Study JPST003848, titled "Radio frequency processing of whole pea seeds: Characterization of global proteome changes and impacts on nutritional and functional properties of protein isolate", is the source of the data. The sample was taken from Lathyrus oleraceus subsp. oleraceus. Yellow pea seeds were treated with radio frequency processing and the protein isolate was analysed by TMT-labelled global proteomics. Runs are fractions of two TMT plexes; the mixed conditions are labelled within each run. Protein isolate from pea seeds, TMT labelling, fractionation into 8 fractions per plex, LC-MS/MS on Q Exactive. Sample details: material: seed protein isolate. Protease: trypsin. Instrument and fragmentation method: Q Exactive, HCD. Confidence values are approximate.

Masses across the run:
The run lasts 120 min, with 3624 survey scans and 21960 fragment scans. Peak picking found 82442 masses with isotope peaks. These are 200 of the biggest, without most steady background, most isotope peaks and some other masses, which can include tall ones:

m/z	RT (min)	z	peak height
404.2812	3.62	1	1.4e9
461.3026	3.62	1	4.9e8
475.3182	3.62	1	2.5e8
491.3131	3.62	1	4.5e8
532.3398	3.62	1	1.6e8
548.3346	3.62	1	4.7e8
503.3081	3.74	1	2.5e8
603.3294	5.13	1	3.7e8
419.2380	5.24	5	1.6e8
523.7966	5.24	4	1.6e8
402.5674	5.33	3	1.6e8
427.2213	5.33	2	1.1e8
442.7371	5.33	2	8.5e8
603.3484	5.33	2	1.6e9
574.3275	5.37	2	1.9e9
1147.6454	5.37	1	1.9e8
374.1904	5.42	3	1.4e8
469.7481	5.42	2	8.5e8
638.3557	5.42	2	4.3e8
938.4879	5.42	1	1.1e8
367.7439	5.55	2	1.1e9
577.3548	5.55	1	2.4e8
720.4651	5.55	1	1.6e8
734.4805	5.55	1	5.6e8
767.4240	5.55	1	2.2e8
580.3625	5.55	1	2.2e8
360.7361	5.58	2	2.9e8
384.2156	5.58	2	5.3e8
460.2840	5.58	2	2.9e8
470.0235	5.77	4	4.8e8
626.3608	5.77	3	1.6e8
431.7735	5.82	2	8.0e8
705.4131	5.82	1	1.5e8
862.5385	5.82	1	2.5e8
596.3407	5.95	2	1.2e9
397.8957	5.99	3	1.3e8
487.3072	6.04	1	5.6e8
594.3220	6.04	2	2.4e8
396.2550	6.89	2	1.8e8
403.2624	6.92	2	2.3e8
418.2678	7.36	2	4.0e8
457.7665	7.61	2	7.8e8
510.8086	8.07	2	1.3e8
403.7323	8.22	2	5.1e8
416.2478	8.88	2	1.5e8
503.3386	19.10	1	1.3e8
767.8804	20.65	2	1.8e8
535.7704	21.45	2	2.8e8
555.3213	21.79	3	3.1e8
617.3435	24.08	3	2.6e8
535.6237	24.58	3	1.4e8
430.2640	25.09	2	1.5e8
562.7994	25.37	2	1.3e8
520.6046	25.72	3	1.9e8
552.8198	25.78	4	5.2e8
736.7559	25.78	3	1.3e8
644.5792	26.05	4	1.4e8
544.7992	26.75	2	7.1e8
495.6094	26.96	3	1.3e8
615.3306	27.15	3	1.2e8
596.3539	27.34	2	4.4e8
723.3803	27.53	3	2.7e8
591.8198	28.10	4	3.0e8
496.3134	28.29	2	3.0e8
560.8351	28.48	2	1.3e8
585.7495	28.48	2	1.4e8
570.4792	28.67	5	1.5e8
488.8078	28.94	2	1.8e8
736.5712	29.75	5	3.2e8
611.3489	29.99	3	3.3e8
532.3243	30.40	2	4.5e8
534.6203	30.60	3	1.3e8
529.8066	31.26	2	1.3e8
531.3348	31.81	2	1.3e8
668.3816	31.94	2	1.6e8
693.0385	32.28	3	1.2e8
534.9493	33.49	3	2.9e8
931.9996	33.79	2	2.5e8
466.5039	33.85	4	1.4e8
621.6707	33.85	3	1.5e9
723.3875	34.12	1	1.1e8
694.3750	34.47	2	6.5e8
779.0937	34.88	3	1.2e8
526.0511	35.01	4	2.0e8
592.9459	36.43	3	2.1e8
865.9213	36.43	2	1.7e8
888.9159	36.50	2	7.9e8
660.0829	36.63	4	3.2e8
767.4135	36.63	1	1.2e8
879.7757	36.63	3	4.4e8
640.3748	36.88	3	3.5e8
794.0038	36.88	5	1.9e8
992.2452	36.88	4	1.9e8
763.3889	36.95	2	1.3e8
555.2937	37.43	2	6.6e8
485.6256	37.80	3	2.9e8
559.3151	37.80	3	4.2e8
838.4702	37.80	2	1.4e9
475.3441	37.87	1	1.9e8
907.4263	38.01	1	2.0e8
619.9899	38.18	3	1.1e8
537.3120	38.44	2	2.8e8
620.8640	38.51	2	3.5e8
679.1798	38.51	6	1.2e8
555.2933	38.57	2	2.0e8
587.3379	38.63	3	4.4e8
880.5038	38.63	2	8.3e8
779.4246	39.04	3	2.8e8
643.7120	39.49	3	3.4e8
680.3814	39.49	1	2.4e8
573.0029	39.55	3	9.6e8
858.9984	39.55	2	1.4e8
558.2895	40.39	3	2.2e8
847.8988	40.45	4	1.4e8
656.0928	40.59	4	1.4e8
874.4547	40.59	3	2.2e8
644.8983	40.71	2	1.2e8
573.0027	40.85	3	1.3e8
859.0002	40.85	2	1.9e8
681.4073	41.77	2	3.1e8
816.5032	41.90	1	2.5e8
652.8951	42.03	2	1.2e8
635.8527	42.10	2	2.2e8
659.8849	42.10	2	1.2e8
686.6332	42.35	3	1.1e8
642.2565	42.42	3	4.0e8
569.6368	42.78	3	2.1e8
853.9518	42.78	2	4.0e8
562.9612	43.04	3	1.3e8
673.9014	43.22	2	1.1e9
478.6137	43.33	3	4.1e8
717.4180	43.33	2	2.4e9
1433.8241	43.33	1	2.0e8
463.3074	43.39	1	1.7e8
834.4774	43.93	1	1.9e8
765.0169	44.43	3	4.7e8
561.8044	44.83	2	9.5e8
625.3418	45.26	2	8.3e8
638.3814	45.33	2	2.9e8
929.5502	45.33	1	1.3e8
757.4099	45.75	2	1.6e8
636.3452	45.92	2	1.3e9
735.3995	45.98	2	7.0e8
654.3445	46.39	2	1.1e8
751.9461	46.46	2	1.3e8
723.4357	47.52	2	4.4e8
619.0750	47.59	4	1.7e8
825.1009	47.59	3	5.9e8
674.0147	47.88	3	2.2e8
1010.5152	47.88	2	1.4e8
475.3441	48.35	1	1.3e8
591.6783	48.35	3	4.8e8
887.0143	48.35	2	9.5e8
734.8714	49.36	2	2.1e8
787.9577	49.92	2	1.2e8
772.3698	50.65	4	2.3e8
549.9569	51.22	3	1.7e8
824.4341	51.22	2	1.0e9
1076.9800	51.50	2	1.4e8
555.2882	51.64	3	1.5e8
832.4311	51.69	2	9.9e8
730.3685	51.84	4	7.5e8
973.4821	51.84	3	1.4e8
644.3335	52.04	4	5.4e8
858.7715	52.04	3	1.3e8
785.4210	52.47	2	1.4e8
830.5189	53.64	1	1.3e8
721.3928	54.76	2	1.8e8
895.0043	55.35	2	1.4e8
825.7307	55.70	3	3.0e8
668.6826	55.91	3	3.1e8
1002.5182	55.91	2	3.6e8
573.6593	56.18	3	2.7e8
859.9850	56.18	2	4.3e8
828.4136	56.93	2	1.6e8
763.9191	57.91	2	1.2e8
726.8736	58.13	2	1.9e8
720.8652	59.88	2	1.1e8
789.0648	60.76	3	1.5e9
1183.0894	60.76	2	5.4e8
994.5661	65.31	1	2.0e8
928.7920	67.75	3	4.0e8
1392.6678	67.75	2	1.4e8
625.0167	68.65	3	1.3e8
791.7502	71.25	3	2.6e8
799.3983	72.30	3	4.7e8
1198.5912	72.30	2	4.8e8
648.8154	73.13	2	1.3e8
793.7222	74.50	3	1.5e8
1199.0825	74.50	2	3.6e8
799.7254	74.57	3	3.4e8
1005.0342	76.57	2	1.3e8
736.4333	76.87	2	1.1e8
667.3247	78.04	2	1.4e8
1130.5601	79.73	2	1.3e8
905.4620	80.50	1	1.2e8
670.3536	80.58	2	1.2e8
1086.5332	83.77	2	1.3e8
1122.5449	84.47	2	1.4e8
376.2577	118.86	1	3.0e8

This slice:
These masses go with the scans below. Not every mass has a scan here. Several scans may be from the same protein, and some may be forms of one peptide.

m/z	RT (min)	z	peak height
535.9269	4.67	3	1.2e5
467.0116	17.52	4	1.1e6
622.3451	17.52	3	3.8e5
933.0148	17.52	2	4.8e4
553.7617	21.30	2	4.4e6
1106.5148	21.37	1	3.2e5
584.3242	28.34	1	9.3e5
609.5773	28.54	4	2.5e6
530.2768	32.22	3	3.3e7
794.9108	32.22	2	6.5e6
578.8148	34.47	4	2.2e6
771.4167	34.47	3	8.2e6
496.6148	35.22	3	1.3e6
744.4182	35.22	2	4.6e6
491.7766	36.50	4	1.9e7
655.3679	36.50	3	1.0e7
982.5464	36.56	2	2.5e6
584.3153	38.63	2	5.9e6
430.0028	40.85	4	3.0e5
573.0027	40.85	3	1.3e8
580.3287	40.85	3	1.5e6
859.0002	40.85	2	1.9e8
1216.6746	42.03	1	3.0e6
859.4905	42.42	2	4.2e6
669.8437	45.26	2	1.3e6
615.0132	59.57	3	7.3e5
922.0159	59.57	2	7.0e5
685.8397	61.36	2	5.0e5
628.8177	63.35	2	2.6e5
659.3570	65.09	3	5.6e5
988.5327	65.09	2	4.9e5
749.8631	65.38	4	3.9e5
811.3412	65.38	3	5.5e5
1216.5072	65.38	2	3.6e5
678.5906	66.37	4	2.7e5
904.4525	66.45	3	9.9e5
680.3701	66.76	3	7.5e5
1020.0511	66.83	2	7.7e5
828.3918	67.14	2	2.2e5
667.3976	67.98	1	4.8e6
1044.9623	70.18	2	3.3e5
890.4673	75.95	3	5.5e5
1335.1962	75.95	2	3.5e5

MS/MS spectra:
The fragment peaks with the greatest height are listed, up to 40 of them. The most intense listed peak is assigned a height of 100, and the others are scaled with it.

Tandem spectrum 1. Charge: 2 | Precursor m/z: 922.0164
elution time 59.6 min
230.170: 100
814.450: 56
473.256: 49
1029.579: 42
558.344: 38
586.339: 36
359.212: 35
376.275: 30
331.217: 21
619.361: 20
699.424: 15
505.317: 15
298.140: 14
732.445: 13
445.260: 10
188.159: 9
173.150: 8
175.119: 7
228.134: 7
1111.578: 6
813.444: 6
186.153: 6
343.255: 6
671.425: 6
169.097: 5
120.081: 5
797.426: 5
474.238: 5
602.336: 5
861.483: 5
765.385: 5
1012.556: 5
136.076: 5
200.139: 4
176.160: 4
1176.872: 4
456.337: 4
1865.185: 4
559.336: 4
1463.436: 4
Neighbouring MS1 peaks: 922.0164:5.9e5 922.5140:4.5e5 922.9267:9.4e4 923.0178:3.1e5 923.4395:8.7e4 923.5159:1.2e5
Annotated peaks: int(PA) = 169.097 | int(NL-CO) = 200.139 | int(NL) = 228.134 | cleaved tag = 230.170 | int(PAE) = 298.140 | a1 = 331.217 | b1 = 359.212 | y1 = 376.275 | a2 = 445.260 | b2 = 473.256 | y2 = 505.317 | a3 = 558.344 | b3 = 586.339 | y3-NH3 = 602.336 | y3 = 619.361 | a4 = 671.425 | b4 = 699.424 | y4 = 732.445 | b5-NH3 = 797.426 | b5 = 814.450 | y5 = 861.483 | y7-NH3 = 1012.556 | y7 = 1029.579 | b8 = 1111.578
Peptide matches:
1. [TMT6plex]-ENLLDPAEINEK[TMT6plex] (confident)

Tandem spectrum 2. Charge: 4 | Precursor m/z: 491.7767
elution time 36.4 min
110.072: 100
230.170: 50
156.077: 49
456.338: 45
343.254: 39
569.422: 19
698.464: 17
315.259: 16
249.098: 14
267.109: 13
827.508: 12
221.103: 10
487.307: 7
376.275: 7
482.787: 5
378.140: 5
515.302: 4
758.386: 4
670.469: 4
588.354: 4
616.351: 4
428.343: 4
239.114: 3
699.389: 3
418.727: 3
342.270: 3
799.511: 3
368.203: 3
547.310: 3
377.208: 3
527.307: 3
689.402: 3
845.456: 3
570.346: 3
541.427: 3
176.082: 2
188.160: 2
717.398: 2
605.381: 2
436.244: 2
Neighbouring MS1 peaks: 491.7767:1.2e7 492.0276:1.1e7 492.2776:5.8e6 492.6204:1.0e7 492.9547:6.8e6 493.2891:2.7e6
Annotated peaks: H immonium = 110.072 | y1 = 156.077 | cleaved tag = 230.170 | y2-NH3 = 267.109 | a1 = 315.259 | b1 = 343.254 | a2 = 428.343 | y5^2 = 436.244 | b2 = 456.338 | b6^2 = 482.787 | int(EK[TMT6plex]) = 487.307 | b9^3 = 527.307 | a3 = 541.427 | b7^2 = 547.310 | b3 = 569.422 | int(K[TMT6plex]ET-H2O) = 570.346 | int(K[TMT6plex]ET) = 588.354 | int(EK[TMT6plex]E) = 616.351 | a4 = 670.469 | b4 = 698.464 | int(EK[TMT6plex]ET) = 717.398 | a5 = 799.511 | b5 = 827.508
Peptide matches:
1. [TMT6plex]-ILLEEHEK[TMT6plex]ETQH (confident)

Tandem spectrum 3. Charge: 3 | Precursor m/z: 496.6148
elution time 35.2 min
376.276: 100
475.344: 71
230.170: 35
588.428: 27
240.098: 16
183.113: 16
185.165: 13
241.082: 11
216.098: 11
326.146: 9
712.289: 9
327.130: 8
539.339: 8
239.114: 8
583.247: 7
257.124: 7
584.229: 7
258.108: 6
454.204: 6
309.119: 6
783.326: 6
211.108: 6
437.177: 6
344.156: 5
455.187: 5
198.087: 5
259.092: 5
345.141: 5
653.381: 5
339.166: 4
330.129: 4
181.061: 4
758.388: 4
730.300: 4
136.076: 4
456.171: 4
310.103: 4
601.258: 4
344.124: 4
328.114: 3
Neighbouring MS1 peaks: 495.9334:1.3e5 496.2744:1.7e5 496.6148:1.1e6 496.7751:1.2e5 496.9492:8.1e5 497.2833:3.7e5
Annotated peaks: int(QS-H2O) = 198.087 | int(QS) = 216.098 | cleaved tag = 230.170 | b2-H2O = 239.114 | b2-NH3 = 240.098 | int(EE-H2O) = 241.082 | b2 = 257.124 | int(QE) = 258.108 | int(EE) = 259.092 | b3-H2O = 326.146 | b3-NH3 = 327.130 | int(EEA) = 330.129 | b3 = 344.156 | int(SQE) = 345.141 | y1 = 376.276 | b4-H2O = 454.204 | b4-NH3 = 455.187 | y2 = 475.344 | b5-H2O = 583.247 | b5-NH3 = 584.229 | y3 = 588.428 | b5 = 601.258 | b6-H2O = 712.289 | b6 = 730.300 | b7-H2O = 783.326
Peptide matches:
1. QQSQEEAVIVK[TMT6plex] (confident)

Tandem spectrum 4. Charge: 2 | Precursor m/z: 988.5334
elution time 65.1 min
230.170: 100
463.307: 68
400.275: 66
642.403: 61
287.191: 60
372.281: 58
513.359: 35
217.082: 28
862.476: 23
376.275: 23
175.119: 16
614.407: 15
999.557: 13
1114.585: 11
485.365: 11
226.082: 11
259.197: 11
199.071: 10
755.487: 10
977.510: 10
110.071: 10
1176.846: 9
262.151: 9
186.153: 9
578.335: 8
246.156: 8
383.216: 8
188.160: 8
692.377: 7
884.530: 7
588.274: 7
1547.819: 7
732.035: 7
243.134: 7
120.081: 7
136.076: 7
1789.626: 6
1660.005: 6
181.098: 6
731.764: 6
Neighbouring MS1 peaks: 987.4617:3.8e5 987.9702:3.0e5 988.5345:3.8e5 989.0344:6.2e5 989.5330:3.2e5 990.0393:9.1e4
Annotated peaks: cleaved tag = 230.170 | int(LE) = 243.134 | a1 = 259.197 | b1 = 287.191 | a2 = 372.281 | y1 = 376.275 | b2 = 400.275 | y2 = 463.307 | a3 = 485.365 | b3 = 513.359 | y3 = 578.335 | a4 = 614.407 | b4 = 642.403 | y4 = 692.377 | b5 = 755.487 | y6 = 862.476 | b6 = 884.530 | y7 = 977.510 | b7 = 999.557 | b8 = 1114.585
Peptide matches:
1. [TMT6plex]-GILELEDDGLNDSK[TMT6plex] (confident)

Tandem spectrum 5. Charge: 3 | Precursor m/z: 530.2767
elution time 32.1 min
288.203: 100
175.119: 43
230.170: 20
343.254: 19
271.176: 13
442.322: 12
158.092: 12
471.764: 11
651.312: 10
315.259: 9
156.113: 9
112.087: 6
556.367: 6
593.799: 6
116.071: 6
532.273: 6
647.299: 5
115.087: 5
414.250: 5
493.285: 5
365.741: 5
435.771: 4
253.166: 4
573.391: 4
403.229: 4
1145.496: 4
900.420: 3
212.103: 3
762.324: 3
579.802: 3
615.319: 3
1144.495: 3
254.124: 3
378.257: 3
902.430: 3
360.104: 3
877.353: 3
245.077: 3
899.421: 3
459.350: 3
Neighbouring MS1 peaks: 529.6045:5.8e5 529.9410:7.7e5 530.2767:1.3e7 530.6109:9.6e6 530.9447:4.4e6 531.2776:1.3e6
Annotated peaks: R-NH3 immonium = 112.087 | y1-NH3 = 158.092 | y1 = 175.119 | cleaved tag = 230.170 | int(DE) = 245.077 | y2-NH3 = 271.176 | y2 = 288.203 | a1 = 315.259 | b1 = 343.254 | int(DDE) = 360.104 | y3 = 403.229 | b5^2 = 414.250 | b2 = 442.322 | b6^2 = 471.764 | y4 = 532.273 | b3 = 556.367 | b8^2 = 593.799 | y5 = 647.299 | b9^2 = 651.312 | y6 = 762.324 | y7 = 877.353
Peptide matches:
1. [TMT6plex]-LVNRDDDEDLR (confident)

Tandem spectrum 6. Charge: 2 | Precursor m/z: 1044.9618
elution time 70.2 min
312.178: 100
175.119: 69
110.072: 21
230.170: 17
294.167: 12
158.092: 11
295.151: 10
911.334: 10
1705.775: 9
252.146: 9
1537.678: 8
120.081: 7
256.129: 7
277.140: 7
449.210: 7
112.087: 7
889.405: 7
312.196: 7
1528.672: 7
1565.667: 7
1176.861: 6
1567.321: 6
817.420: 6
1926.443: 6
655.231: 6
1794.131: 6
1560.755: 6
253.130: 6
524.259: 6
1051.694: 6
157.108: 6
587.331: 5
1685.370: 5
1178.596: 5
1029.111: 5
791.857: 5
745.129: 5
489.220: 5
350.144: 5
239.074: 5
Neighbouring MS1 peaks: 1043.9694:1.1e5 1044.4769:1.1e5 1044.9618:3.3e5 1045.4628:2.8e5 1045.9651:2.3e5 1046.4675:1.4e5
Annotated peaks: nothing assigned
Peptide matches: unassigned

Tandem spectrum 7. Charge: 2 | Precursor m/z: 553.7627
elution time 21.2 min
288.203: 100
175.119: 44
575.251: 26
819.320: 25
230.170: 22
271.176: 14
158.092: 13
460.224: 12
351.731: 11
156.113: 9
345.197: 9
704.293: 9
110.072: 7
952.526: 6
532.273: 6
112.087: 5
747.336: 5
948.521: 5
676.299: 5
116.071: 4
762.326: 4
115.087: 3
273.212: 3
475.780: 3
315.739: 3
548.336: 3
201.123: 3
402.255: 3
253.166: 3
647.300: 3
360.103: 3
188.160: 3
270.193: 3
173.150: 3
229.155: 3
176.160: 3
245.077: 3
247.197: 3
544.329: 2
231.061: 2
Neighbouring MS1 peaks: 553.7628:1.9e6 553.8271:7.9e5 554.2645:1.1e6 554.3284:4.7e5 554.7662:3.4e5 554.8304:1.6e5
Relative to scan 5, this peptide measures about 482.30 Da lighter. Recurring here: that scan's y1, y2, y4, y5 and y6.
Annotated peaks: R-NH3 immonium = 112.087 | y1-NH3 = 158.092 | y1 = 175.119 | cleaved tag = 230.170 | int(DD) = 231.061 | int(DE) = 245.077 | y2-H2O = 270.193 | y2-NH3 = 271.176 | y2 = 288.203 | b1 = 345.197 | int(DDE) = 360.103 | b2 = 460.224 | y4 = 532.273 | b3 = 575.251 | y5 = 647.300 | a4 = 676.299 | b4 = 704.293 | y6 = 762.326 | b5 = 819.320
Peptide matches:
1. [TMT6plex]-DDDEDLR (confident)

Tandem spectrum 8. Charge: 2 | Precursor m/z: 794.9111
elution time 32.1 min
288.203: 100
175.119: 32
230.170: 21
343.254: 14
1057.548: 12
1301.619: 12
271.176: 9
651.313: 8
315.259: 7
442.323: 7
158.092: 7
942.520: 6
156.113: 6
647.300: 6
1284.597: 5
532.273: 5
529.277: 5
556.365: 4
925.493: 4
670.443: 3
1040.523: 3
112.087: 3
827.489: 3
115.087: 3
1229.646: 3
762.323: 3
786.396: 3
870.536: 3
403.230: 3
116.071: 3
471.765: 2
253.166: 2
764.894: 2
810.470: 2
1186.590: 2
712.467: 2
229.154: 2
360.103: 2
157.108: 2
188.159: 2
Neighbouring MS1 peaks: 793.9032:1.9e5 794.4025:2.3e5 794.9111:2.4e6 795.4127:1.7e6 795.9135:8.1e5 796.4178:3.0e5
Same neutral mass as scan 5, in a different charge state and at about the same time. Shared peaks include that scan's b6^2, b9^2, y1, y2, y3, y4, y5 and y6.
Annotated peaks: R-NH3 immonium = 112.087 | y1-H2O = 157.108 | y1-NH3 = 158.092 | y1 = 175.119 | cleaved tag = 230.170 | y2-NH3 = 271.176 | y2 = 288.203 | a1 = 315.259 | b1 = 343.254 | int(DDE) = 360.103 | y3 = 403.230 | b2 = 442.323 | b6^2 = 471.765 | b7^2 = 529.277 | y4 = 532.273 | b3 = 556.365 | y5 = 647.300 | b9^2 = 651.313 | b4 = 712.467 | y6 = 762.323 | precursor-NH3^2 = 786.396 | b5-NH3 = 810.470 | b5 = 827.489 | b6-NH3 = 925.493 | b6 = 942.520 | b7-NH3 = 1040.523 | b7 = 1057.548 | b8 = 1186.590 | b9-NH3 = 1284.597 | b9 = 1301.619
Peptide matches:
1. [TMT6plex]-LVNRDDDEDLR (confident)

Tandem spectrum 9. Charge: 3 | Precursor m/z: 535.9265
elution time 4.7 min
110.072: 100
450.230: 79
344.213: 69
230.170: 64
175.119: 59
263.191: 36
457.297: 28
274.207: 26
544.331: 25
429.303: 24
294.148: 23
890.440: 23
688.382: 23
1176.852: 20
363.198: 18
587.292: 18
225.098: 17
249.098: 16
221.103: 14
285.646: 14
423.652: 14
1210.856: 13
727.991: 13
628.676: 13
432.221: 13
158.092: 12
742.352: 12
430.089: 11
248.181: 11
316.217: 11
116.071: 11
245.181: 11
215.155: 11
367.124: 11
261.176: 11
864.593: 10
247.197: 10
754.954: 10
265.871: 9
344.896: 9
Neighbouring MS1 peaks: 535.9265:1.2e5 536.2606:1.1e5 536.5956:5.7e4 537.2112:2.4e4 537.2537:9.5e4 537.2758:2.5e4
Annotated peaks: H immonium = 110.072 | y1-NH3 = 158.092 | y1 = 175.119 | int(HS) = 225.098 | cleaved tag = 230.170 | y5^2 = 294.148 | a1 = 316.217 | b1 = 344.213 | y3 = 363.198 | a2 = 429.303 | y4-H2O = 432.221 | y4 = 450.230 | b2 = 457.297 | b3 = 544.331 | y5 = 587.292 | b5 = 688.382 | b7 = 890.440
Peptide matches:
1. [TMT6plex]-NISSGSDEHSSTR (confident)

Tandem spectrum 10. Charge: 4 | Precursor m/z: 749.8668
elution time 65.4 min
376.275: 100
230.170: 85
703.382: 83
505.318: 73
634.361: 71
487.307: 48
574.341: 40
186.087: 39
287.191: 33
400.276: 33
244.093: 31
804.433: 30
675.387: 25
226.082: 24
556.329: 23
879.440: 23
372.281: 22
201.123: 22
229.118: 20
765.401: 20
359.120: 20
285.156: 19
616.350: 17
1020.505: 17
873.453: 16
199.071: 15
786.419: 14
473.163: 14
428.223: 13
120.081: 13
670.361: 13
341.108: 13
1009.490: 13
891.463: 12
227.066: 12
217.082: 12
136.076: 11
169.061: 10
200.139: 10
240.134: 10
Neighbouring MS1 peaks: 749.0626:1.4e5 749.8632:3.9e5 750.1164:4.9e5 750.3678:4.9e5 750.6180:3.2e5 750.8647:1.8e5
Annotated peaks: int(GQ) = 186.087 | int(SE-H2O) = 199.071 | int(IS) = 201.123 | int(SE) = 217.082 | int(EN-H2O) = 226.082 | int(DI) = 229.118 | cleaved tag = 230.170 | int(EN) = 244.093 | int(GQV) = 285.156 | b1 = 287.191 | int(END-H2O) = 341.108 | int(END) = 359.120 | a2 = 372.281 | y1 = 376.275 | b2 = 400.276 | int(NDQD) = 473.163 | b3 = 487.307 | y2 = 505.318 | b4-H2O = 556.329 | b4 = 574.341 | y3-H2O = 616.350 | y3 = 634.361 | a5 = 675.387 | b5 = 703.382 | y4 = 765.401 | b6-H2O = 786.419 | b6 = 804.433 | b7-H2O = 873.453 | y5 = 879.440 | b7 = 891.463 | b8 = 1020.505
Peptide matches:
1. [TMT6plex]-GISSETSENDQDIGQVVENMEEK[TMT6plex] (confident)

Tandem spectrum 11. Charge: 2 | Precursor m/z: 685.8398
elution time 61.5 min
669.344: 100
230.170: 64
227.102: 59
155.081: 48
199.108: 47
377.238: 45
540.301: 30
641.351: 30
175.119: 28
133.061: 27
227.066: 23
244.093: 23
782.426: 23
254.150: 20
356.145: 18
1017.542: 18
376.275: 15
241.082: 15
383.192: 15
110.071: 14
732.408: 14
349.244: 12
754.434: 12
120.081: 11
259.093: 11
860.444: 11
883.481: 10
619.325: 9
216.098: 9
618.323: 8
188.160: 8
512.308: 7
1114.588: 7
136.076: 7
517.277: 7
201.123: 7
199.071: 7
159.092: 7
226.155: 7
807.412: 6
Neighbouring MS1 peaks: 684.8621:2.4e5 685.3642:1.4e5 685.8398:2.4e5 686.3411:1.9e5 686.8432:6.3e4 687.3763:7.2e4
Annotated peaks: F immonium = 120.081 | y1 = 133.061 | Y immonium = 136.076 | cleaved tag = 230.170 | y2-H2O = 244.093 | a1 = 349.244 | int(PEE) = 356.145 | b1 = 377.238 | a2 = 512.308 | b2 = 540.301 | a3 = 641.351 | b3 = 669.344 | a4 = 754.434 | b4 = 782.426 | b5 = 883.481
Peptide matches:
1. [TMT6plex]-FYEITPEEN (confident)

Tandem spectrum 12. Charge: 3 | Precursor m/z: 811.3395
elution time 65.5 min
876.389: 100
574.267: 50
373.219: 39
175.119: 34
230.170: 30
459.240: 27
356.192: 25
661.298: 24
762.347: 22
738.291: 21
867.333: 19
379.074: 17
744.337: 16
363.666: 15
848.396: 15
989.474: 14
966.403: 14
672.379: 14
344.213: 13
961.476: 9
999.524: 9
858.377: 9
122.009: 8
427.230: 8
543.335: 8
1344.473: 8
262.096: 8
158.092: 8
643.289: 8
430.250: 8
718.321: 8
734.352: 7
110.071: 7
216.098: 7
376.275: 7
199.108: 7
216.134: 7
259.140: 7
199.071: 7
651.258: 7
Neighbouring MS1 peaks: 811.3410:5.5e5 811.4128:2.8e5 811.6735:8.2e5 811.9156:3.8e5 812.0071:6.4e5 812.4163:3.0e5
Annotated peaks: y1-NH3 = 158.092 | y1 = 175.119 | int(PT) = 199.108 | int(TN) = 216.098 | cleaved tag = 230.170 | y2-NH3 = 259.140 | b1 = 344.213 | y3-NH3 = 356.192 | y3 = 373.219 | int(C[+45.9877]ND) = 379.074 | b2 = 459.240 | b3 = 574.267 | b4-H2O = 643.289 | y5 = 651.258 | b4 = 661.298 | a5 = 734.352 | y6 = 738.291 | b5-H2O = 744.337 | b5 = 762.347 | a6 = 848.396 | b6-H2O = 858.377 | y7 = 867.333 | b6 = 876.389 | a7 = 961.476 | y8 = 966.403 | b7 = 989.474 | y11 = 1344.473
Peptide matches:
1. [+229.1629]-NDDSTNIVC[+45.9877]NDVESC[+45.9877]EPTR (fairly confident)

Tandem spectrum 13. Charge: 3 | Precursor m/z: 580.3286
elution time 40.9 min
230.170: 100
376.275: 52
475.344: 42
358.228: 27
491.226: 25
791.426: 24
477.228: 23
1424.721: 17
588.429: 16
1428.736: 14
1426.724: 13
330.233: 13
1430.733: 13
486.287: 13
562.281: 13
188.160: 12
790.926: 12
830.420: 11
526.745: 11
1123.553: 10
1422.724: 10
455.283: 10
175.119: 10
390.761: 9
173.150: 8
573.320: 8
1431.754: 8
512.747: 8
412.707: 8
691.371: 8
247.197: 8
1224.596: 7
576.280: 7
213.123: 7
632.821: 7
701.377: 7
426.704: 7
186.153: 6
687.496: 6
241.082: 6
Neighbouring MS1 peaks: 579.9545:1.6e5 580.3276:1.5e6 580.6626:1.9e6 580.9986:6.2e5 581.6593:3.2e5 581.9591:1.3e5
Annotated peaks: nothing assigned
Peptide matches: unidentified

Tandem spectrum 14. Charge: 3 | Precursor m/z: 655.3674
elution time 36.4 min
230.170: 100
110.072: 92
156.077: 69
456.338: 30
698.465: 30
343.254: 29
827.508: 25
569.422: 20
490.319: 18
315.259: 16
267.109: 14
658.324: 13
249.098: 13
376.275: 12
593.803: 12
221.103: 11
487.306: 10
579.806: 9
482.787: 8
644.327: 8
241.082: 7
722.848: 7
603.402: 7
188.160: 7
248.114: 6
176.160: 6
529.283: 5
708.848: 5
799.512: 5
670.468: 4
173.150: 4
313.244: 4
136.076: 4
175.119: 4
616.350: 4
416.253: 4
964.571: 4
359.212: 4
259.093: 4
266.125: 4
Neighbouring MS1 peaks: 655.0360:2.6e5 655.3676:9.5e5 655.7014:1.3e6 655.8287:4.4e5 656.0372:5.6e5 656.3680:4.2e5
Same neutral mass as scan 2, at another charge and at about the same time. Recurring here: that scan's b1, b2, b3, b4, b5, b6^2 and y1.
Annotated peaks: H immonium = 110.072 | y1 = 156.077 | cleaved tag = 230.170 | int(EE-H2O) = 241.082 | int(EE) = 259.093 | y2-H2O = 266.125 | y2-NH3 = 267.109 | a1 = 315.259 | b1 = 343.254 | b2 = 456.338 | b6^2 = 482.787 | int(EK[TMT6plex]) = 487.306 | b3 = 569.422 | int(EK[TMT6plex]E) = 616.350 | a4 = 670.468 | b4 = 698.465 | a5 = 799.512 | b5 = 827.508 | b6 = 964.571
Peptide matches:
1. [TMT6plex]-ILLEEHEK[TMT6plex]ETQH (confident)

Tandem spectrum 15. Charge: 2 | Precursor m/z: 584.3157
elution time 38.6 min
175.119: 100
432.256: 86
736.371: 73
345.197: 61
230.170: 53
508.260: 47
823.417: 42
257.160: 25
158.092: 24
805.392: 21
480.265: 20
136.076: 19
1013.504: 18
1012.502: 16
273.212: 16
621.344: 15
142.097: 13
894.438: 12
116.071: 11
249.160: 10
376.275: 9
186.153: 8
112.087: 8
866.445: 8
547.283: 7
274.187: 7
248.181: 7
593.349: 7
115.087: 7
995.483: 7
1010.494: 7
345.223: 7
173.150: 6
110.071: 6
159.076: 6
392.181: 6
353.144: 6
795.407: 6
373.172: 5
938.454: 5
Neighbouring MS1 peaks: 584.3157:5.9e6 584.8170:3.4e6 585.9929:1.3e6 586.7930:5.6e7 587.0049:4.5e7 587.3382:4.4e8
Annotated peaks: R-NH3 immonium = 112.087 | Y immonium = 136.076 | y1-NH3 = 158.092 | int(SA) = 159.076 | y1 = 175.119 | cleaved tag = 230.170 | y2-NH3 = 257.160 | y2 = 274.187 | b1 = 345.197 | y3 = 345.223 | int(DSAV) = 373.172 | int(YID) = 392.181 | y4 = 432.256 | a2 = 480.265 | b2 = 508.260 | y5 = 547.283 | a3 = 593.349 | b3 = 621.344 | b4 = 736.371 | b5-H2O = 805.392 | a6 = 866.445 | b6 = 894.438
Peptide matches:
1. [TMT6plex]-DYIDSAVR (confident)

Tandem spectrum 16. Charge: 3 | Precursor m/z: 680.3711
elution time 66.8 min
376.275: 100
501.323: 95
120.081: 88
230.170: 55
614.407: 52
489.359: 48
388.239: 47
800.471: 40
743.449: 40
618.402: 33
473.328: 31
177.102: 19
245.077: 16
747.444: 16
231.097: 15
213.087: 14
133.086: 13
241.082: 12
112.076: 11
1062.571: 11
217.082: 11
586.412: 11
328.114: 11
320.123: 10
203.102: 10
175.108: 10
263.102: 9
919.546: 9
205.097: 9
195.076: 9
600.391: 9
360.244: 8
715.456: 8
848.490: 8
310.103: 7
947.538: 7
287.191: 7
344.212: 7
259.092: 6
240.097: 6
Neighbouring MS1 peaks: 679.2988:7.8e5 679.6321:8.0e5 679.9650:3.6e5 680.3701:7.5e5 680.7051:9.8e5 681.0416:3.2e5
Annotated peaks: F immonium = 120.081 | int(GF-CO) = 177.102 | int(ET-CO) = 203.102 | int(GF) = 205.097 | int(ET-H2O) = 213.087 | int(DE-CO) = 217.082 | cleaved tag = 230.170 | int(ET) = 231.097 | int(EE-H2O) = 241.082 | int(DE) = 245.077 | int(EE) = 259.092 | int(FD) = 263.102 | b1 = 287.191 | int(GFD) = 320.123 | a2 = 360.244 | y1 = 376.275 | b2 = 388.239 | a3 = 473.328 | y2 = 489.359 | b3 = 501.323 | a4 = 586.412 | y3-H2O = 600.391 | b4 = 614.407 | y3 = 618.402 | a5 = 715.456 | b5 = 743.449 | y4 = 747.444 | b6 = 800.471 | y5 = 848.490 | a7 = 919.546 | b7 = 947.538 | b8 = 1062.571
Peptide matches:
1. [TMT6plex]-GTIIEGFDETEELK[TMT6plex] (confident)

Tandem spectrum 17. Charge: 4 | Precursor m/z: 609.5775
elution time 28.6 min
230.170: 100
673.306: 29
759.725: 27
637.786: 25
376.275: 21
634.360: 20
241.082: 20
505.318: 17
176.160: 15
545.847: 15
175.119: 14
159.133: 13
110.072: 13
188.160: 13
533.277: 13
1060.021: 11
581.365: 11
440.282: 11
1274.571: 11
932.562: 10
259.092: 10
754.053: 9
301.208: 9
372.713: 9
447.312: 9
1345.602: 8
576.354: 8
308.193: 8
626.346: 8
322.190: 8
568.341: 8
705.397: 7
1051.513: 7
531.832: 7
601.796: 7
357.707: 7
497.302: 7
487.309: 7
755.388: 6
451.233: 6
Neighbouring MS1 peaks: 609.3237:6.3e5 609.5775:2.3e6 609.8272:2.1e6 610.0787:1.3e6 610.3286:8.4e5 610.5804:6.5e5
Annotated peaks: H immonium = 110.072 | cleaved tag = 230.170 | y1 = 376.275 | y2-H2O = 487.309 | y2 = 505.318 | b3 = 533.277
Peptide matches:
1. [TMT6plex]-SSEITNGDAEDHK[TMT6plex]SEK[TMT6plex] picked at isotope +1 (tentative)
2. [TMT6plex]-SPGK[TMT6plex]PMRNSGDESEEK[TMT6plex] (doubtful)
3. [TMT6plex]-SSEITN[Deamidated]GDAEDHK[TMT6plex]SEK[TMT6plex] (doubtful)

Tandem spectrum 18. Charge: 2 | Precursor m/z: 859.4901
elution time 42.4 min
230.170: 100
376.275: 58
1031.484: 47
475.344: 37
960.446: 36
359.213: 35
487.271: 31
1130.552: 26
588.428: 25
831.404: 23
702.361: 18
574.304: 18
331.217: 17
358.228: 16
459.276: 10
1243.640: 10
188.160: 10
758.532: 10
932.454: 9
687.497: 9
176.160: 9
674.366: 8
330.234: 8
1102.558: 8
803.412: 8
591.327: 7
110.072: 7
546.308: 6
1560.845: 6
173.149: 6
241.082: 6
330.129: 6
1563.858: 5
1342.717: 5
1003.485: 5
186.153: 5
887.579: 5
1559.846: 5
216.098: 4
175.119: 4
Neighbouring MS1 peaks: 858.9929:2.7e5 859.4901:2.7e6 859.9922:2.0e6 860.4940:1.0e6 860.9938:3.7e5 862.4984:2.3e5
Relative to scan 3, this peptide measures about 230.14 Da heavier. Shared peaks include that scan's y1, y2 and y3. Shifted by that mass: that scan's b2 to 487.271, b3 to 574.304, b5 to 831.404, b6 to 960.446.
Annotated peaks: int(SQ) = 216.098 | cleaved tag = 230.170 | int(EEA) = 330.129 | a1 = 330.234 | b1 = 358.228 | y1 = 376.275 | a2 = 459.276 | y2 = 475.344 | b2 = 487.271 | a3 = 546.308 | b3 = 574.304 | y3 = 588.428 | a4 = 674.366 | y4 = 687.497 | b4 = 702.361 | y5 = 758.532 | a5 = 803.412 | b5 = 831.404 | y6 = 887.579 | a6 = 932.454 | b6 = 960.446 | a7 = 1003.485 | b7 = 1031.484 | a8 = 1102.558 | b8 = 1130.552 | b9 = 1243.640
Peptide matches:
1. [TMT6plex]-QQ[Deamidated]SQEEAVIVK[TMT6plex] (leaning)
2. [TMT6plex]-Q[Deamidated]QSQEEAVIVK[TMT6plex] (doubtful)
The doubt is over which residue is modified.

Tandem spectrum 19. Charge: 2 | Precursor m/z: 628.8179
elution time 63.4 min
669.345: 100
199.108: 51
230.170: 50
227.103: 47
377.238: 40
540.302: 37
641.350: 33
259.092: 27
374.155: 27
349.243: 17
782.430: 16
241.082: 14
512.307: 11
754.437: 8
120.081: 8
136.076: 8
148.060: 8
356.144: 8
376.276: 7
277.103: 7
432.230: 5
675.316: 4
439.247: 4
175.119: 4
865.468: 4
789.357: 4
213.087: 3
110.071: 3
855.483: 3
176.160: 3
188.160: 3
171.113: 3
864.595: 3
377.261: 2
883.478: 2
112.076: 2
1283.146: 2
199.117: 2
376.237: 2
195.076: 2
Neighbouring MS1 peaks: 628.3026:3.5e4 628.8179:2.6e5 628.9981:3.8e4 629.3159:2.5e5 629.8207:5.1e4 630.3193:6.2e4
Relative to scan 11, the neutral mass is about 114.04 Da lighter. The peaks in common include that scan's b1, b2, b3, b4 and b5.
Annotated peaks: F immonium = 120.081 | Y immonium = 136.076 | y1 = 148.060 | int(TP-CO) = 171.113 | int(TP) = 199.108 | int(PE) = 227.103 | cleaved tag = 230.170 | y2-H2O = 259.092 | y2 = 277.103 | a1 = 349.243 | y3-H2O = 356.144 | y3 = 374.155 | b1 = 377.238 | a2 = 512.307 | b2 = 540.302 | a3 = 641.350 | b3 = 669.345 | a4 = 754.437 | b4 = 782.430 | a5 = 855.483 | b5-H2O = 865.468 | b5 = 883.478
Peptide matches:
1. [TMT6plex]-FYEITPEE (confident)

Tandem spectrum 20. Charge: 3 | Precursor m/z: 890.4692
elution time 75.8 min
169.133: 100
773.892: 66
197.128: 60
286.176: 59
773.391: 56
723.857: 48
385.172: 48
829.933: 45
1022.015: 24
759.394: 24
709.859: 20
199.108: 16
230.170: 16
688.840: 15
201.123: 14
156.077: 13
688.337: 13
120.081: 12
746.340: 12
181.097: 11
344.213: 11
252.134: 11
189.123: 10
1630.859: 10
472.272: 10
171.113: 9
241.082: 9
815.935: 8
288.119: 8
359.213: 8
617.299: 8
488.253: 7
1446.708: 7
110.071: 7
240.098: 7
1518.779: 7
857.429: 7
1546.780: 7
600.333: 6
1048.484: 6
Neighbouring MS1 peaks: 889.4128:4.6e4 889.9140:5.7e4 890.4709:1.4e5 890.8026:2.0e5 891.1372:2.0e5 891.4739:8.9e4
Annotated peaks: y2-H2O = 171.113 | y2 = 189.123 | cleaved tag = 230.170 | y3 = 286.176 | int(TAD) = 288.119 | b1 = 359.213 | int(PTAD) = 385.172 | b2 = 488.253 | b3 = 617.299 | b10^2 = 688.337 | b10^2 isotope = 688.840 | b11^2 = 723.857 | b4 = 746.340 | b12^2 = 773.391 | b12^2 isotope = 773.892 | b13^2 = 829.933 | b17^2 = 1022.015 | b6-NH3 = 1048.484 | b11 = 1446.708
Peptide matches:
1. [TMT6plex]-EEEEYRPAAAAVLPTADIEVPVA (confident)

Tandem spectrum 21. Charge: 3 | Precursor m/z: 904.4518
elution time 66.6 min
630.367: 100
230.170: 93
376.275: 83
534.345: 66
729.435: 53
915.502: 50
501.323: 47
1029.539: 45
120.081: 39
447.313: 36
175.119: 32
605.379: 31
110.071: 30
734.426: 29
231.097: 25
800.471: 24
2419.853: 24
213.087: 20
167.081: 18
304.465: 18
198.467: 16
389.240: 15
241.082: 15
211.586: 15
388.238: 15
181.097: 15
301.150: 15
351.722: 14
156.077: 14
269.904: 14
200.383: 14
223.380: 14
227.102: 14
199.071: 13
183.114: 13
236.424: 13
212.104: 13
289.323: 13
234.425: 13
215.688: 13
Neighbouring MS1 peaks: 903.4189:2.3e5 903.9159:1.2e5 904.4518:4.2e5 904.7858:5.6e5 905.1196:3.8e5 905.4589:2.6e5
Annotated peaks: int(TE-H2O) = 213.087 | cleaved tag = 230.170 | int(TE) = 231.097 | y1 = 376.275 | b2 = 388.238 | y2 = 447.313 | b3 = 501.323 | y3 = 534.345 | y4 = 605.379 | b4 = 630.367 | b5 = 729.435 | y5 = 734.426 | b6 = 800.471 | b7 = 915.502 | b8 = 1029.539
Peptide matches:
1. [TMT6plex]-SAIEVADNIDTEMETEEASAK[TMT6plex] (confident)

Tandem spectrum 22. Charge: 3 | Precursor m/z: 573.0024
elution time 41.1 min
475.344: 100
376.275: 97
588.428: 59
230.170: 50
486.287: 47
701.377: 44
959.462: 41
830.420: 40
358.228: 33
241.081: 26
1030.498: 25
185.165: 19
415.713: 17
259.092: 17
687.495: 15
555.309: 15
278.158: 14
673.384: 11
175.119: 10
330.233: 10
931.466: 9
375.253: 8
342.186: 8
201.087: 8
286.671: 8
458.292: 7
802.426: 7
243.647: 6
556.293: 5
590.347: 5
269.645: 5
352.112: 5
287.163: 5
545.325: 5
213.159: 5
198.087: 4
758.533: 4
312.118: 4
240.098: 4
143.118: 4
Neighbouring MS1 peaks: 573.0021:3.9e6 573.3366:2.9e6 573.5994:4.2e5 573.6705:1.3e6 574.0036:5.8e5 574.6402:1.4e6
Compared with scan 3, the neutral mass is about 229.16 Da heavier. The peaks in common include scan 3's y1, y2 and y3. Moved by the same mass: scan 3's b2 to 486.287, b5 to 830.420, b6 to 959.462.
Annotated peaks: int(VI-CO) = 185.165 | int(EA) = 201.087 | int(VI) = 213.159 | cleaved tag = 230.170 | int(EE-H2O) = 241.081 | int(EE) = 259.092 | a1 = 330.233 | b1 = 358.228 | y1 = 376.275 | a2 = 458.292 | y2 = 475.344 | b2 = 486.287 | a3 = 545.325 | b3-H2O = 555.309 | b3-NH3 = 556.293 | y3 = 588.428 | a4 = 673.384 | y4 = 687.495 | b4 = 701.377 | y5 = 758.533 | a5 = 802.426 | b5 = 830.420 | a6 = 931.466 | b6 = 959.462 | b7 = 1030.498
Peptide matches:
1. [TMT6plex]-QQSQEEAVIVK[TMT6plex] (confident)

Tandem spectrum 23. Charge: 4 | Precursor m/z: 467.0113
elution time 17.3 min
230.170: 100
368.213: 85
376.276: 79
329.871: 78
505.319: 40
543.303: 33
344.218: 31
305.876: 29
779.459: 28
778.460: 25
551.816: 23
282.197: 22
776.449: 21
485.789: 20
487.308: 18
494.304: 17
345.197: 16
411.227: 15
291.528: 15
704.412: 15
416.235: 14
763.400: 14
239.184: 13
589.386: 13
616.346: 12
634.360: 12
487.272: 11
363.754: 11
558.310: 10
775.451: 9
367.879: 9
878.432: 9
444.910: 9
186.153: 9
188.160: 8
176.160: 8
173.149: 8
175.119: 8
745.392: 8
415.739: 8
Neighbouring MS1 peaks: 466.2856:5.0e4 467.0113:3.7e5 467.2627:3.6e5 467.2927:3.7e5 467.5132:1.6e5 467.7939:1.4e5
Annotated peaks: cleaved tag = 230.170 | b3^3 = 291.528 | b4^3 = 329.871 | b2-NH3^2 = 363.754 | b5^3 = 368.213 | y1 = 376.276 | b6^3 = 411.227 | b4-NH3^2 = 485.789 | y2-H2O = 487.308 | b4^2 = 494.304 | y2 = 505.319 | b5-NH3^2 = 543.303 | b5^2 = 551.816 | y3-H2O = 616.346 | y3 = 634.360 | y4-H2O = 745.392 | y4 = 763.400 | y5 = 878.432
Peptide matches:
1. [TMT6plex]-RK[TMT6plex]EDDEEEK[TMT6plex] (confident)

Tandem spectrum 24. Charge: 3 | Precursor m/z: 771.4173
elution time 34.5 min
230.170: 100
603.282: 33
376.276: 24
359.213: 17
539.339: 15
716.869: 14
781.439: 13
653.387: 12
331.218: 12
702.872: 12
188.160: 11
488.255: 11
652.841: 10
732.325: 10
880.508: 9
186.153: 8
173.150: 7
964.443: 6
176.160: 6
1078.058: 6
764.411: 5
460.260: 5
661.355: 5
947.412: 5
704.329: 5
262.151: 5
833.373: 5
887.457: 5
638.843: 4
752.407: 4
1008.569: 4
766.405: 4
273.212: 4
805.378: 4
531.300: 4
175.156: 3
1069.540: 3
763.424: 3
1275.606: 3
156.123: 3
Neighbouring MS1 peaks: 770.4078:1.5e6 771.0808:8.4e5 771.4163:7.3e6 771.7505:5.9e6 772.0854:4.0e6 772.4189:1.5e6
Annotated peaks: cleaved tag = 230.170 | a1 = 331.218 | b1 = 359.213 | y1 = 376.276 | a2 = 460.260 | b2 = 488.255 | y2 = 539.339 | b3 = 603.282 | b7^2 = 652.841 | y3 = 653.387 | a4 = 704.329 | b8^2 = 716.869 | b4 = 732.325 | y4-H2O = 763.424 | y4-NH3 = 764.411 | b9^2 = 766.405 | y4 = 781.439 | a5 = 805.378 | b5 = 833.373 | y5 = 880.508 | b11^2 = 887.457 | b6 = 947.412 | y6 = 1008.569
Peptide matches:
1. [TMT6plex]-EEDETNK[TMT6plex]QVQNYK[TMT6plex] (confident)

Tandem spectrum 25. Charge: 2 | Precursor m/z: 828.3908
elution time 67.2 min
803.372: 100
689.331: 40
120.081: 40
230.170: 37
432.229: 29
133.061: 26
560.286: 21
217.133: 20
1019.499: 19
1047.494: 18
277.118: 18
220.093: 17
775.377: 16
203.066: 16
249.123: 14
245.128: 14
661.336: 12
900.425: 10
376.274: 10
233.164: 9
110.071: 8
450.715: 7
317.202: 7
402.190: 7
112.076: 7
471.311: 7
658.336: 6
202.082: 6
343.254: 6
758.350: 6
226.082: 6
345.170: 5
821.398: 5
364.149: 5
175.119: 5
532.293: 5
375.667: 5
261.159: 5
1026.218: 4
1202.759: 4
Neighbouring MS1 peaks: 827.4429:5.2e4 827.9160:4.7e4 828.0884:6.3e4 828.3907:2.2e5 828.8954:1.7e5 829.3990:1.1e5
Annotated peaks: F immonium = 120.081 | y1 = 133.061 | y2-H2O = 202.082 | y2-NH3 = 203.066 | int(PF-CO) = 217.133 | y2 = 220.093 | cleaved tag = 230.170 | int(FI-CO) = 233.164 | int(PF) = 245.128 | int(FE-CO) = 249.123 | int(FI) = 261.159 | int(FE) = 277.118 | b1 = 317.202 | int(FES) = 364.149 | b2 = 432.229 | a3 = 532.293 | b3 = 560.286 | a4 = 661.336 | b4 = 689.331 | a5 = 775.377 | b5 = 803.372 | b6 = 900.425 | a7 = 1019.499 | b7 = 1047.494
Peptide matches:
1. [TMT6plex]-SDQENPFIFESN (confident)

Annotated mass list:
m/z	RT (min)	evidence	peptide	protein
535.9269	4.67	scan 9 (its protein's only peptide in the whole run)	[TMT6plex]-NISSGSDEHSSTR	Mal d 1-associated protein (A0A9D5AZY9) (rests on one peptide)
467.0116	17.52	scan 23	[TMT6plex]-RK[TMT6plex]EDDEEEK[TMT6plex]	Cupin type-1 domain-containing protein (A0A9D4X1R0)
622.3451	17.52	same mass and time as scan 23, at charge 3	[TMT6plex]-RK[TMT6plex]EDDEEEK[TMT6plex]	Cupin type-1 domain-containing protein (A0A9D4X1R0)
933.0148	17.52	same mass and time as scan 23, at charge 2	[TMT6plex]-RK[TMT6plex]EDDEEEK[TMT6plex]	Cupin type-1 domain-containing protein (A0A9D4X1R0)
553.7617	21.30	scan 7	[TMT6plex]-DDDEDLR	Cupin type-1 domain-containing protein (A0A9D4X1R0)
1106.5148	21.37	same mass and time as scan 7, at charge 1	[TMT6plex]-DDDEDLR	Cupin type-1 domain-containing protein (A0A9D4X1R0)
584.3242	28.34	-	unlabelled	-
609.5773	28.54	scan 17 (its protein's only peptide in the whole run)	[TMT6plex]-SSEITNGDAEDHK[TMT6plex]SEK[TMT6plex] picked at isotope +1 (only a guess)	Nucleolar protein 56 (A0A9D5AQ24), if the peptide is right (rests on one peptide)
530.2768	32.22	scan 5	[TMT6plex]-LVNRDDDEDLR	Cupin type-1 domain-containing protein (A0A9D4X1R0)
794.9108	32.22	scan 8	[TMT6plex]-LVNRDDDEDLR	Cupin type-1 domain-containing protein (A0A9D4X1R0)
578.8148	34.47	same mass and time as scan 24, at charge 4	[TMT6plex]-EEDETNK[TMT6plex]QVQNYK[TMT6plex]	Cupin type-1 domain-containing protein (A0A9D4X1R0)
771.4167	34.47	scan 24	[TMT6plex]-EEDETNK[TMT6plex]QVQNYK[TMT6plex]	Cupin type-1 domain-containing protein (A0A9D4X1R0)
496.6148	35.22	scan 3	QQSQEEAVIVK[TMT6plex]	Cupin type-1 domain-containing protein (A0A9D4X1R0)
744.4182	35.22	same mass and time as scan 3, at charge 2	QQSQEEAVIVK[TMT6plex]	Cupin type-1 domain-containing protein (A0A9D4X1R0)
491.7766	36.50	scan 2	[TMT6plex]-ILLEEHEK[TMT6plex]ETQH	Cupin type-1 domain-containing protein (A0A9D4X1R0)
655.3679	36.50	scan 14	[TMT6plex]-ILLEEHEK[TMT6plex]ETQH	Cupin type-1 domain-containing protein (A0A9D4X1R0)
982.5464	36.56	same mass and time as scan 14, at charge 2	[TMT6plex]-ILLEEHEK[TMT6plex]ETQH	Cupin type-1 domain-containing protein (A0A9D4X1R0)
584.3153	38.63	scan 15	[TMT6plex]-DYIDSAVR	40S ribosomal protein S3-3 (A0A9D4WHC3)
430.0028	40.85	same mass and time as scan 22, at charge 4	[TMT6plex]-QQSQEEAVIVK[TMT6plex]	Cupin type-1 domain-containing protein (A0A9D4X1R0)
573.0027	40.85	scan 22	[TMT6plex]-QQSQEEAVIVK[TMT6plex]	Cupin type-1 domain-containing protein (A0A9D4X1R0)
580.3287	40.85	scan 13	unlabelled	-
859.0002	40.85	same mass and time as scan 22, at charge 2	[TMT6plex]-QQSQEEAVIVK[TMT6plex]	Cupin type-1 domain-containing protein (A0A9D4X1R0)
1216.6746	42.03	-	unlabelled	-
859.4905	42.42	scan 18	[TMT6plex]-QQ[Deamidated]SQEEAVIVK[TMT6plex] (site uncertain)	Cupin type-1 domain-containing protein (A0A9D4X1R0)
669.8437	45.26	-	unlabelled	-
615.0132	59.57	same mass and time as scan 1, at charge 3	[TMT6plex]-ENLLDPAEINEK[TMT6plex]	Transmembrane protein (A0A9D4W477)
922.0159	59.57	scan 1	[TMT6plex]-ENLLDPAEINEK[TMT6plex]	Transmembrane protein (A0A9D4W477)
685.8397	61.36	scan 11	[TMT6plex]-FYEITPEEN	Cupin type-1 domain-containing protein (A0A9D4X1R0)
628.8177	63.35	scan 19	[TMT6plex]-FYEITPEE	Cupin type-1 domain-containing protein (A0A9D4X1R0)
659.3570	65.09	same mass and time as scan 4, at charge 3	[TMT6plex]-GILELEDDGLNDSK[TMT6plex]	Transmembrane protein (A0A9D4W477)
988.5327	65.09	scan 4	[TMT6plex]-GILELEDDGLNDSK[TMT6plex]	Transmembrane protein (A0A9D4W477)
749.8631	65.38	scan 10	[TMT6plex]-GISSETSENDQDIGQVVENMEEK[TMT6plex]	Transmembrane protein (A0A9D4W477)
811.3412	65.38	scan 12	[+229.1629]-NDDSTNIVC[+45.9877]NDVESC[+45.9877]EPTR	Transmembrane protein (A0A9D4W477)
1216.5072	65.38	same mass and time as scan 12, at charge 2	[+229.1629]-NDDSTNIVC[+45.9877]NDVESC[+45.9877]EPTR	Transmembrane protein (A0A9D4W477)
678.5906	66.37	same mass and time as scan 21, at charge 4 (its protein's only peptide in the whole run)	[TMT6plex]-SAIEVADNIDTEMETEEASAK[TMT6plex]	Nucleolar protein 56 (A0A9D5AQ24) (rests on one peptide)
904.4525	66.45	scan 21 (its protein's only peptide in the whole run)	[TMT6plex]-SAIEVADNIDTEMETEEASAK[TMT6plex]	Nucleolar protein 56 (A0A9D5AQ24) (rests on one peptide)
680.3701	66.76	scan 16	[TMT6plex]-GTIIEGFDETEELK[TMT6plex]	Transmembrane protein (A0A9D4W477)
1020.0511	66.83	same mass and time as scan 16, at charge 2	[TMT6plex]-GTIIEGFDETEELK[TMT6plex]	Transmembrane protein (A0A9D4W477)
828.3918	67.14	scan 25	[TMT6plex]-SDQENPFIFESN	Cupin type-1 domain-containing protein (A0A9D4X1R0)
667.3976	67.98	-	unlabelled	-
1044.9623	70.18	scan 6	unlabelled	-
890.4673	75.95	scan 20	[TMT6plex]-EEEEYRPAAAAVLPTADIEVPVA	40S ribosomal protein S3-3 (A0A9D4WHC3)
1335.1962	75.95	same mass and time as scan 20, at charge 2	[TMT6plex]-EEEEYRPAAAAVLPTADIEVPVA	40S ribosomal protein S3-3 (A0A9D4WHC3)

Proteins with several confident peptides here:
- Scans 1, 4, 10, 12 and 16: 5 peptides of Transmembrane protein (KIW84_061411, A0A9D4W477). These scans cover residues 193-206, 256-278, 307-339 and 858-869 of its 885 residues.
- Scans 2, 3, 5, 7, 8, 11, 14, 18, 19, 22, 23, 24 and 25: 9 peptides of Cupin type-1 domain-containing protein (KIW84_056028, A0A9D4X1R0). These scans cover residues 30-41, 135-145, 196-207, 216-226, 270-278, 334-342 and 344-356 of its 463 residues.
- Scans 15 and 20: 2 peptides of 40S ribosomal protein S3-3 (KIW84_066153, A0A9D4WHC3). These scans cover residues 166-173 and 215-237 of its 237 residues.